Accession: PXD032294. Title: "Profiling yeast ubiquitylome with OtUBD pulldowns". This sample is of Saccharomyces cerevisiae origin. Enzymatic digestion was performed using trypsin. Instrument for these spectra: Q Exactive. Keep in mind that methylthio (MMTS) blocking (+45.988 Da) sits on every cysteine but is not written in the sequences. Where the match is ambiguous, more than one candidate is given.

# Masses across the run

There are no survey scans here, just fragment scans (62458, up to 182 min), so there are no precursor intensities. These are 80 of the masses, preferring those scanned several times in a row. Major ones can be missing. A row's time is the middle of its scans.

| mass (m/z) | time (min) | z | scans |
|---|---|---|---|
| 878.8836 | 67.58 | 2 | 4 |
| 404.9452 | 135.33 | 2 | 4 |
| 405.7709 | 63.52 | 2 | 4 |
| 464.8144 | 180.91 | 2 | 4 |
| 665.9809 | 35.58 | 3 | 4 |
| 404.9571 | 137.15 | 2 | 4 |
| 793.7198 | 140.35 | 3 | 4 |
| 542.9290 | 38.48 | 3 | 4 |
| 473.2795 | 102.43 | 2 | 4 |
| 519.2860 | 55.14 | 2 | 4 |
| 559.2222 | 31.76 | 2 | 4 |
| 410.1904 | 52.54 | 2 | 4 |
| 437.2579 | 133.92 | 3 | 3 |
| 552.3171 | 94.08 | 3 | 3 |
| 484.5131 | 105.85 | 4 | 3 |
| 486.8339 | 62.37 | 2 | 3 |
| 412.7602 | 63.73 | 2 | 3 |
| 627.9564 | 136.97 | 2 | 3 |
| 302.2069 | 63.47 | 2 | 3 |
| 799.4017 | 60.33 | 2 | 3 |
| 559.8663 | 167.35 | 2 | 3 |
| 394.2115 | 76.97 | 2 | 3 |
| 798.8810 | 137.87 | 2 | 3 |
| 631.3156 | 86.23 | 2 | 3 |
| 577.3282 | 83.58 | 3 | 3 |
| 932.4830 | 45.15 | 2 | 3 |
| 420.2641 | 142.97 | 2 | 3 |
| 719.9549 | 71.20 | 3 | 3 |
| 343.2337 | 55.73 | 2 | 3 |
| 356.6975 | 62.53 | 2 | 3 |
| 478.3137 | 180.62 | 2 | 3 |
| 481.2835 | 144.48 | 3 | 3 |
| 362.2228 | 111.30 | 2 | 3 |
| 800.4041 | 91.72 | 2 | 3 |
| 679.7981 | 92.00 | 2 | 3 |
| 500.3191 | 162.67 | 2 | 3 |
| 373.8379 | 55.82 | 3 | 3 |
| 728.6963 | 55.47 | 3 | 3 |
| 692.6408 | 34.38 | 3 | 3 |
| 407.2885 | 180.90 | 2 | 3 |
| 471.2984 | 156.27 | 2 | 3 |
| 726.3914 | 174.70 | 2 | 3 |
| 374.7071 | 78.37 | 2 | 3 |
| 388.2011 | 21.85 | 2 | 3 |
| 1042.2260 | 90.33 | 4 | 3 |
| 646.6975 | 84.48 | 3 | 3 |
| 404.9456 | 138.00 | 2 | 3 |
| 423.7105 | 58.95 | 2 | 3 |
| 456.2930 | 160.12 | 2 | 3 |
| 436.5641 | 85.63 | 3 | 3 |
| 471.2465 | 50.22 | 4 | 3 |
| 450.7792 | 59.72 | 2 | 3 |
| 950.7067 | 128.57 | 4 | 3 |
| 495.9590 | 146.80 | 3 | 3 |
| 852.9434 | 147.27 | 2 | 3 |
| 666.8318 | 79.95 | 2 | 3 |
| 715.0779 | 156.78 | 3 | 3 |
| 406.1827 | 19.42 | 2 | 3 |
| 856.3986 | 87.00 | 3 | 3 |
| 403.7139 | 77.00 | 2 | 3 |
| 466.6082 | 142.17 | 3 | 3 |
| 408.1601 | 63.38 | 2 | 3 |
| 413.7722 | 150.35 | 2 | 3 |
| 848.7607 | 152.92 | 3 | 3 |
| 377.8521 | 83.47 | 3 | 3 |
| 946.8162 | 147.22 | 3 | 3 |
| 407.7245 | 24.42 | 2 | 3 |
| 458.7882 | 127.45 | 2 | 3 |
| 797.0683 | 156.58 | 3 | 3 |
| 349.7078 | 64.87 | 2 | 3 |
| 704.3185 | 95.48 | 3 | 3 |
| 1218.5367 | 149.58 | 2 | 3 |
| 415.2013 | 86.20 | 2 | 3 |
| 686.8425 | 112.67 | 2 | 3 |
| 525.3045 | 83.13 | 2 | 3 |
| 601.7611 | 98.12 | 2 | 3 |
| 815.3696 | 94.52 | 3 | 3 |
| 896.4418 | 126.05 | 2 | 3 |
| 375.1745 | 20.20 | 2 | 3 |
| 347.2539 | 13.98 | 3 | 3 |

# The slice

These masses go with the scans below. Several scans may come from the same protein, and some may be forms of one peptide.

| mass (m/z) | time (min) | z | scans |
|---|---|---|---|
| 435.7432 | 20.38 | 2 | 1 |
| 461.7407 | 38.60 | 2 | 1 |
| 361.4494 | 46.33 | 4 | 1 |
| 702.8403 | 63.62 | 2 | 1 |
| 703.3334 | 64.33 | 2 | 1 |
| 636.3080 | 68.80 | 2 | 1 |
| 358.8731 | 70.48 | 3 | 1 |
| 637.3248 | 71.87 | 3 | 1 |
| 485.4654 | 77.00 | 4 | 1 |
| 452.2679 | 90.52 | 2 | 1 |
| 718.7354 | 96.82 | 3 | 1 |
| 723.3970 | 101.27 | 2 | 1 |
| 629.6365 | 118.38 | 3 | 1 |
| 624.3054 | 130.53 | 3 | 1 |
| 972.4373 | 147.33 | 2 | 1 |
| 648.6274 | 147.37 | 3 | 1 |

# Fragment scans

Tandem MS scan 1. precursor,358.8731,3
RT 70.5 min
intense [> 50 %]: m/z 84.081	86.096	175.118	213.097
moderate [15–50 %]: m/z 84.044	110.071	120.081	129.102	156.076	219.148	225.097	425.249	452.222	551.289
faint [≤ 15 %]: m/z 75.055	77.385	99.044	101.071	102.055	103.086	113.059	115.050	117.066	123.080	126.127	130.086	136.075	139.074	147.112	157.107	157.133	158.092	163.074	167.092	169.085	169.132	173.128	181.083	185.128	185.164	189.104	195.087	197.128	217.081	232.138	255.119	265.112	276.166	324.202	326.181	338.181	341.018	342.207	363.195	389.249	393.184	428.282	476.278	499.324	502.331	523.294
Annotation: 156.076 is y1, 213.097 is y2, 326.181 is y3, 425.249 is y4, 225.097 is b2, 338.181 is b3, 452.222 is b4, 551.289 is b5, 195.087 is y2-H2O, 523.294 is a5, 86.096 is imm L/I, 110.071 is imm H
Best candidate: SHINVVVIGH
Reliability: 99%
From: Elongation factor 1-alpha (TEF1, P02994)

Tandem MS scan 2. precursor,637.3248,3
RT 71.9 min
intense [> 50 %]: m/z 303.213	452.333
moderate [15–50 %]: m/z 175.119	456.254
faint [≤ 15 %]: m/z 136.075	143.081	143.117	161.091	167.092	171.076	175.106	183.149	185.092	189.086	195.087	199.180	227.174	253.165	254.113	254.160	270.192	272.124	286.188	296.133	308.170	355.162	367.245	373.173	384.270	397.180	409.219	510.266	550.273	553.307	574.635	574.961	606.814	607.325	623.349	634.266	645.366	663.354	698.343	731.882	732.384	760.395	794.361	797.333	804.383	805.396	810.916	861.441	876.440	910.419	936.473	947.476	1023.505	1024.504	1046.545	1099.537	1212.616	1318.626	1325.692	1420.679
Annotation: 175.119 is y1, 303.213 is y2, 645.366 is y6, 794.361 is y7, 936.473 is y8, 1099.537 is y9, 550.273 is y9++, 1212.616 is y10, 606.814 is y10++, 1325.692 is y11, 663.354 is y11++, 731.882 is y12++, 760.395 is y13++, 810.916 is y14++, 861.441 is y15++, 189.086 is b2, 698.343 is b7, 804.383 is b15++, 286.188 is y2-NH3, 171.076 is b2-H2O, 272.124 is b3-H2O, 373.173 is b4-H2O, 161.091 is a2, 167.092 is GH-CO internal, 195.087 is GH internal, 199.180 is LI-CO internal, 227.174 is LI internal, 296.133 is TGH internal, 308.170 is GHL internal, 397.180 is TTGH internal, 409.219 is TGHL internal, 136.075 is imm Y, 732.384 is y12++ isotope
Best candidate: STTTGHLIYK(+14.02)CGGIDKR
Reliability: 90%
From: Elongation factor 1-alpha (TEF1, P02994)

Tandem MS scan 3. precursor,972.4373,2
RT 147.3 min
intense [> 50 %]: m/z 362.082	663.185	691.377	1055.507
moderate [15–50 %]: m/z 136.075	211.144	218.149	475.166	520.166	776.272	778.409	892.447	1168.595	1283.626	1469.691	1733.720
Annotation: 218.149 is y2, 691.377 is y6, 778.409 is y7, 892.447 is y8, 1055.507 is y9, 1168.595 is y10, 1283.626 is y11, 1469.691 is y12, 1733.720 is y14, 211.144 is b2, 475.166 is b4, 776.272 is b6, 362.082 is PCD internal, 663.185 is PCDWD internal, 136.075 is imm Y
Best candidate: IPCDWDIYNSPTFQAK
Reliability: 99%
From: Uncharacterized endoplasmic reticulum membrane protein YJR015W (YJR015W, P47090)

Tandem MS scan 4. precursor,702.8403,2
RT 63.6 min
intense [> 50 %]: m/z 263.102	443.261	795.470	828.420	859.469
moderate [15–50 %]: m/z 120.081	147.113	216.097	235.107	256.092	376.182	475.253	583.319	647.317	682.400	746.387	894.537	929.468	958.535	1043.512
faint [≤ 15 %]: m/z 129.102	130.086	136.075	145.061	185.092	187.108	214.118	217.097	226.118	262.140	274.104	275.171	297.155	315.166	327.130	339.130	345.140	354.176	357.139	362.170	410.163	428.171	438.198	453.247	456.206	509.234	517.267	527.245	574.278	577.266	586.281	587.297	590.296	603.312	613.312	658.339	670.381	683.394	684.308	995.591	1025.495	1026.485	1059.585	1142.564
Annotation: 147.113 is y1, 262.140 is y2, 376.182 is y3, 475.253 is y4, 603.312 is y5, 828.420 is y7, 929.468 is y8, 1043.512 is y9, 263.102 is b2, 362.170 is b3, 577.266 is b5, 129.102 is y1-H2O, 130.086 is y1-NH3, 586.281 is y5-NH3, 1025.495 is y9-H2O, 1026.485 is y9-NH3, 235.107 is a2, 297.155 is VNT-H2O internal, 315.166 is VNT internal, 354.176 is PQQ internal, 453.247 is PQQV internal, 120.081 is imm F
Best candidate: FDVNTPQQVNDK
Reliability: 99%
From: Uncharacterized endoplasmic reticulum membrane protein YJR015W (YJR015W, P47090)

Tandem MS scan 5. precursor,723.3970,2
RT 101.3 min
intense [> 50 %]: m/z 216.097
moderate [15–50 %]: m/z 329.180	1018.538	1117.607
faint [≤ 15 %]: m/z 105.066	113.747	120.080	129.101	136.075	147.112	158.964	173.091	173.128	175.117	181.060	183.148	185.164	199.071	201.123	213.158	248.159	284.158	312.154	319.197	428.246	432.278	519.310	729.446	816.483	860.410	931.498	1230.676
Annotation: 147.112 is y1, 248.159 is y2, 319.197 is y3, 432.278 is y4, 519.310 is y5, 729.446 is y7, 816.483 is y8, 931.498 is y9, 1018.538 is y10, 1117.607 is y11, 1230.676 is y12, 216.097 is b2, 329.180 is b3, 428.246 is b4, 129.101 is y1-H2O, 199.071 is b2-NH3, 312.154 is b3-NH3, 173.091 is AT internal, 173.128 is LS-CO internal, 185.164 is IV-CO internal, 201.123 is LS internal, 213.158 is IV internal
Best candidate: SQIVSDSPLSIATK
Reliability: 99%
From: Pre-mRNA-splicing factor RSE1 (RSE1, Q04693)

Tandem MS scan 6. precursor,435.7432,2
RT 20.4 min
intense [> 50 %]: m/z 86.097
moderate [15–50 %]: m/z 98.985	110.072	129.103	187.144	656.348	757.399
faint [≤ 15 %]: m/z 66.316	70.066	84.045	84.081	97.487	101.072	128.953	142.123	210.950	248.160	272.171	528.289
Annotation: 272.171 is y2, 528.289 is y4, 656.348 is y5, 757.399 is y6, 187.144 is a2, 70.066 is imm P, 84.045 is imm Q-NH3, 86.097 is imm L/I, 101.072 is imm Q
Best candidate: ITQQQPR
Reliability: 99%
From: Serine/threonine-protein kinase KIN4 (KIN4, Q01919)

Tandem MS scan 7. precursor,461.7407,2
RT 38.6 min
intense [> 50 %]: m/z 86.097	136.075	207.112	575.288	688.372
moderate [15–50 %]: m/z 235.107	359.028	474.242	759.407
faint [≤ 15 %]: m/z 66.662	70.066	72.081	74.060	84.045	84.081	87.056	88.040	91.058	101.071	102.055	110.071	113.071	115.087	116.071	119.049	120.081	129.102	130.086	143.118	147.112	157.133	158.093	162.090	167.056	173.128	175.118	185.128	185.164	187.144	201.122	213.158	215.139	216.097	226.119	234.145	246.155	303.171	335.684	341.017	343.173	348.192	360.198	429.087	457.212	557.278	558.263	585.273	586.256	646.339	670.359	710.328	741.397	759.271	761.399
Annotation: 175.118 is y1, 246.155 is y2, 360.198 is y3, 474.242 is y4, 575.288 is y5, 688.372 is y6, 759.407 is y7, 235.107 is b2, 348.192 is b3, 158.093 is y1-NH3, 343.173 is y3-NH3, 457.212 is y4-NH3, 557.278 is y5-H2O, 558.263 is y5-NH3, 670.359 is y6-H2O, 335.684 is y6-H2O++, 741.397 is y7-H2O, 207.112 is a2, 157.133 is AL-CO internal, 185.128 is AL internal, 187.144 is LT-CO internal, 215.139 is LT internal, 216.097 is TN internal, 74.060 is imm T, 86.097 is imm L/I, 87.056 is imm N, 136.075 is imm Y
Best candidate: YALTNNAR
Reliability: 99%
From: Uncharacterized endoplasmic reticulum membrane protein YJR015W (YJR015W, P47090)

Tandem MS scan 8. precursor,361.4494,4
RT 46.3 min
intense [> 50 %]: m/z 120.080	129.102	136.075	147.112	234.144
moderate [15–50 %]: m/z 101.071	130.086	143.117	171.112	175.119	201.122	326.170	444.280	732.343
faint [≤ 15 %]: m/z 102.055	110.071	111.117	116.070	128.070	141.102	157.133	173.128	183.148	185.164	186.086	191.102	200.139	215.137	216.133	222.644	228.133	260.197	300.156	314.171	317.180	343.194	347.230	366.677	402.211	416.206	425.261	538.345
Annotation: 147.112 is y1, 234.144 is y2, 347.230 is y3, 444.280 is y4, 222.644 is y4++, 228.133 is b2, 732.343 is b6, 366.677 is b6++, 416.206 is b7++, 129.102 is y1-H2O, 130.086 is y1-NH3, 216.133 is y2-H2O, 200.139 is a2, 326.170 is EVP internal, 102.055 is imm E, 110.071 is imm H
Best candidate: NLHTHEVPAPISK
Reliability: 99%
From: Dolichyl-phosphate-mannose--protein mannosyltransferase 3 (PMT3, P47190)

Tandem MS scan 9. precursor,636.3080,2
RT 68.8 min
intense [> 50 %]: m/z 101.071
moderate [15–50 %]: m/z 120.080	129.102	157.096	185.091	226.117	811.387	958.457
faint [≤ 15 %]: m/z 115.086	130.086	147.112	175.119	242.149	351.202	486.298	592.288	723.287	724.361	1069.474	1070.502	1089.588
Annotation: 147.112 is y1, 351.202 is y3, 724.361 is y7, 811.387 is y8, 958.457 is y9, 592.288 is y11++, 185.091 is b2, 129.102 is y1-H2O, 130.086 is y1-NH3, 157.096 is a2, 226.117 is PQ internal, 101.071 is imm Q, 120.080 is imm F
Best candidate: SPQFSTNSAGFK at M+1
Reliability: 99%
From: Morphogenesis-related protein MSB1 (MSB1, P21339)

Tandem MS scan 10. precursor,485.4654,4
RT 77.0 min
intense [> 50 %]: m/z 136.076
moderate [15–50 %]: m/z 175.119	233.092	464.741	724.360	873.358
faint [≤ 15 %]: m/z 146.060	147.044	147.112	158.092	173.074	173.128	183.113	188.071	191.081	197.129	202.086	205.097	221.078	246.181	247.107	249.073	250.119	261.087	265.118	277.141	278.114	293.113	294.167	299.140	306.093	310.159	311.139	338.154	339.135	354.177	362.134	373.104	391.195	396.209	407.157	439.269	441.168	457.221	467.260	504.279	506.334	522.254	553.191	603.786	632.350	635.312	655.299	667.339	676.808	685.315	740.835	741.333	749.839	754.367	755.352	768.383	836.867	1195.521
Annotation: 175.119 is y1, 391.195 is y3, 635.312 is y5, 396.209 is y6++, 464.741 is y7++, 310.159 is y7+++, 522.254 is y8++, 603.786 is y9++, 685.315 is y10++, 457.221 is y10+++, 749.839 is y11++, 278.114 is b2, 158.092 is y1-NH3, 676.808 is y10-NH3++, 740.835 is y11-H2O++, 741.333 is y11-NH3++, 261.087 is b2-NH3, 553.191 is b4-NH3, 250.119 is a2, 265.118 is YE-CO internal, 293.113 is YE internal, 294.167 is HR internal, 407.157 is NYE internal, 136.076 is imm Y
Best candidate: YNYEYYDHRPFTDR
Reliability: 99%
From: Uncharacterized endoplasmic reticulum membrane protein YJR015W (YJR015W, P47090)

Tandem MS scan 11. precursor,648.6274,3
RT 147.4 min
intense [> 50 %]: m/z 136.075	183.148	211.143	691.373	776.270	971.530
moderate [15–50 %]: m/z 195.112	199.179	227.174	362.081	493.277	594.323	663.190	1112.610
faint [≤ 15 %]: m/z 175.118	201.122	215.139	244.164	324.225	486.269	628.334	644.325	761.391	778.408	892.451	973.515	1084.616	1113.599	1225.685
The same neutral mass as scan 3, in a different charge state and at about the same time. Shared peaks include that scan's b2, b6, y6, y7 and y8.
Annotation: 493.277 is y4, 594.323 is y5, 691.373 is y6, 778.408 is y7, 892.451 is y8, 211.143 is b2, 776.270 is b6, 201.122 is y2-NH3, 761.391 is y7-NH3, 183.148 is a2, 362.081 is PCD internal, 663.190 is PCDWD internal, 136.075 is imm Y
Best candidate: IPCDWDIYNSPTFQAK
Reliability: 90%
From: Uncharacterized endoplasmic reticulum membrane protein YJR015W (YJR015W, P47090)

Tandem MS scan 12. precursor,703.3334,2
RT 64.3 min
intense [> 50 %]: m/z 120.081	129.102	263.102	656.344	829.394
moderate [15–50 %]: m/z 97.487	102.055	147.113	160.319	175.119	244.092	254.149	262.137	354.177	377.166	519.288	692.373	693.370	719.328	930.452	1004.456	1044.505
Against scan 4, this peptide measures about 0.99 Da heavier. Recurring here: scan 4's b2, y1 and y2. Moved by the same mass: scan 4's y3 to 377.166, y7 to 829.394, y8 to 930.452, y9 to 1044.505.
Annotation: 147.113 is y1, 262.137 is y2, 377.166 is y3, 829.394 is y7, 930.452 is y8, 1044.505 is y9, 263.102 is b2, 129.102 is y1-H2O, 354.177 is PQQ internal, 120.081 is imm F
Best candidate: FDVNTPQQVN(+0.98)DK
Reliability: 98%
From: Uncharacterized endoplasmic reticulum membrane protein YJR015W (YJR015W, P47090)

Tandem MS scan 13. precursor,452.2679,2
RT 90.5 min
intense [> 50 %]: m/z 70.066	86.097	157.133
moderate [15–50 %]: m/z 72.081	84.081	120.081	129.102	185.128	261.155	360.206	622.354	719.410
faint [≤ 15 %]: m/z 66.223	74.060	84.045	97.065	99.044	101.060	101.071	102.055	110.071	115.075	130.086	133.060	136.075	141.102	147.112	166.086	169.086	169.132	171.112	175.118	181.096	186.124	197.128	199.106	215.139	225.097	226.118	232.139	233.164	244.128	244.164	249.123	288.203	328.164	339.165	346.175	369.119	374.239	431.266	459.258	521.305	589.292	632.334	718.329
Annotation: 147.112 is y1, 261.155 is y2, 374.239 is y3, 521.305 is y4, 622.354 is y5, 719.410 is y6, 360.206 is y6++, 185.128 is b2, 129.102 is y1-H2O, 130.086 is y1-NH3, 244.128 is y2-NH3, 157.133 is a2, 171.112 is PT-CO internal, 181.096 is PT-H2O internal, 199.106 is PT internal, 249.123 is TF internal, 328.164 is PTF-H2O internal, 346.175 is PTF internal, 459.258 is LPTF internal, 70.066 is imm P, 74.060 is imm T, 84.081 is imm K-NH3, 86.097 is imm L/I, 120.081 is imm F
Best candidate: ALPTFINK
Reliability: 99%
From: Uncharacterized endoplasmic reticulum membrane protein YJR015W (YJR015W, P47090)

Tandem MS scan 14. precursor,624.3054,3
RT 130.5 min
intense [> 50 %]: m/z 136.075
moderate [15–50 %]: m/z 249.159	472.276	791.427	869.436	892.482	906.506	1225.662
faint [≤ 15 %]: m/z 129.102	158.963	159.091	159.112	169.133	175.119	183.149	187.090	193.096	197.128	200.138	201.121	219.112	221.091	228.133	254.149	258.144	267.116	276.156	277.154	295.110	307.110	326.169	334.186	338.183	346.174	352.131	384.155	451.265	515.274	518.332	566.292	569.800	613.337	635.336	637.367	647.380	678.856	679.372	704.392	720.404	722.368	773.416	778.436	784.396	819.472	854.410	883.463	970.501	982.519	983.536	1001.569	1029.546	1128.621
Annotation: 175.119 is y1, 338.183 is y2, 451.265 is y3, 566.292 is y4, 679.372 is y5, 778.436 is y6, 892.482 is y7, 1029.546 is y8, 515.274 is y8++, 1128.621 is y9, 1225.662 is y10, 613.337 is y10++, 678.856 is y11++, 854.410 is y14++, 221.091 is b2, 384.155 is b3, 193.096 is a2, 169.133 is PV-CO internal, 197.128 is PV internal, 249.159 is IY-CO internal, 267.116 is YM-CO internal, 277.154 is IY internal, 295.110 is YM internal, 334.186 is PVH internal, 352.131 is GYM internal, 136.075 is imm Y
Best candidate: YGYMMPVHNVIDIYR
Reliability: 99%
From: Uncharacterized endoplasmic reticulum membrane protein YJR015W (YJR015W, P47090)
Likely also present: KLYLEGSPIFSYPVEK (3+), giving 276.156 is y2, 472.276 is y4, 518.332 is b4, 635.336 is y5, 704.392 is b6, 722.368 is y6, 791.427 is b7, 869.436 is y7, 982.519 is y8, 1001.569 is b9

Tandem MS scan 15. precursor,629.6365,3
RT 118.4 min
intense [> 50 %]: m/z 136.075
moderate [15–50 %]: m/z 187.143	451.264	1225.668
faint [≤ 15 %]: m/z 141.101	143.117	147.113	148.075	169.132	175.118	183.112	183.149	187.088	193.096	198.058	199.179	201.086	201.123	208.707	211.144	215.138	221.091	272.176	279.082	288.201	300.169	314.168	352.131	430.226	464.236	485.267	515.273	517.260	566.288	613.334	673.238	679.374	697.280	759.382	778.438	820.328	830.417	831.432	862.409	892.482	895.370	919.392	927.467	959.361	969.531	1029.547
Compared with scan 14, this peptide measures about 15.99 Da heavier. The peaks in common include scan 14's y4, y5, y6, y7, y8, y8++, y10 and y10++. Moved by the same mass, divided by the ion's charge: scan 14's y14++ to 862.409.
Annotation: 175.118 is y1, 451.264 is y3, 566.288 is y4, 679.374 is y5, 778.438 is y6, 892.482 is y7, 1029.547 is y8, 515.273 is y8++, 1225.668 is y10, 613.334 is y10++, 862.409 is y14++, 221.091 is b2, 830.417 is y14-CH4SO++, 193.096 is a2, 279.082 is MM(+15.99) internal, 352.131 is GYM internal, 136.075 is imm Y
Best candidate: YGYMM(+15.99)PVHNVIDIYR
Reliability: 50%
Next best: YGYM(+15.99)MPVHNVIDIYR, 45%
These differ only in where the modification sits.
From: Uncharacterized endoplasmic reticulum membrane protein YJR015W (YJR015W, P47090)

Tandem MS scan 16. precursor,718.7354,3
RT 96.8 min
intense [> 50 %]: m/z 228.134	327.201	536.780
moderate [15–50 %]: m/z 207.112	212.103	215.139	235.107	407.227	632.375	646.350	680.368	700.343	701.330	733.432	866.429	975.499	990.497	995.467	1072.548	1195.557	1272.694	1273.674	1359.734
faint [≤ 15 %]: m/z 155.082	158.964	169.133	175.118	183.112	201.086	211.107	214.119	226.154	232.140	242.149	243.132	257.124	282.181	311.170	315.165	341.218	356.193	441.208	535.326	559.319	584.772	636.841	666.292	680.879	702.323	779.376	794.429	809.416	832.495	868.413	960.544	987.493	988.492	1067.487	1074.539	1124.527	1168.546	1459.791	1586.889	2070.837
Annotation: 407.227 is y3, 535.326 is y4, 632.375 is y5, 733.432 is y6, 832.495 is y7, 960.544 is y8, 1272.694 is y11, 636.841 is y11++, 1359.734 is y12, 680.368 is y12++, 228.134 is b2, 327.201 is b3, 211.107 is b2-NH3, 257.124 is QGA internal, 315.165 is GAVS internal, 341.218 is VLQ internal, 356.193 is QQV internal, 441.208 is PSQQ internal
Best candidate: LNVLQGAVSPSQQVTPKPYK
Reliability: 99%
From: Morphogenesis-related protein MSB1 (MSB1, P21339)

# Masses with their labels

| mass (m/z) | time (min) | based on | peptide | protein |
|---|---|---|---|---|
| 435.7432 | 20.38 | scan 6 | ITQQQPR | KIN4 |
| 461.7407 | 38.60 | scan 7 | YALTNNAR | YJR015W |
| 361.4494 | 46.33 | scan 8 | NLHTHEVPAPISK | PMT3 |
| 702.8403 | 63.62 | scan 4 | FDVNTPQQVNDK | YJR015W |
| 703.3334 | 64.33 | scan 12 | FDVNTPQQVN(+0.98)DK | YJR015W |
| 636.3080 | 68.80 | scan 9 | SPQFSTNSAGFK at M+1 | MSB1 |
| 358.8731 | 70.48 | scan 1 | SHINVVVIGH | TEF1 |
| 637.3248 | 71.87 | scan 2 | STTTGHLIYK(+14.02)CGGIDKR | TEF1 |
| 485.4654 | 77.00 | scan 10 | YNYEYYDHRPFTDR | YJR015W |
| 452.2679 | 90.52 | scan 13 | ALPTFINK | YJR015W |
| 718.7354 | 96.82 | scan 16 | LNVLQGAVSPSQQVTPKPYK | MSB1 |
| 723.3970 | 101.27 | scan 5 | SQIVSDSPLSIATK | RSE1 |
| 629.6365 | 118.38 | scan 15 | YGYMM(+15.99)PVHNVIDIYR (site uncertain) | YJR015W |
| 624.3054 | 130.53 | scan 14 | YGYMMPVHNVIDIYR | YJR015W |
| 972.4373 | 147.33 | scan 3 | IPCDWDIYNSPTFQAK | YJR015W |
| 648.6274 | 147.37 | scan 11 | IPCDWDIYNSPTFQAK | YJR015W |

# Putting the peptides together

- Scans 1 and 2: 2 peptides of Elongation factor 1-alpha (TEF1, P02994). These scans cover residues 6-15 and 21-37 of its 458 residues.
- Scans 3, 4, 7, 10, 11, 12, 13, 14 and 15: 6 peptides of Uncharacterized endoplasmic reticulum membrane protein YJR015W (YJR015W, P47090). These scans cover residues 150-185, 277-284, 292-305 and 445-459 of its 510 residues.
- Scans 9 and 16: 2 peptides of Morphogenesis-related protein MSB1 (MSB1, P21339). These scans cover residues 808-827 and 867-878 of its 1137 residues.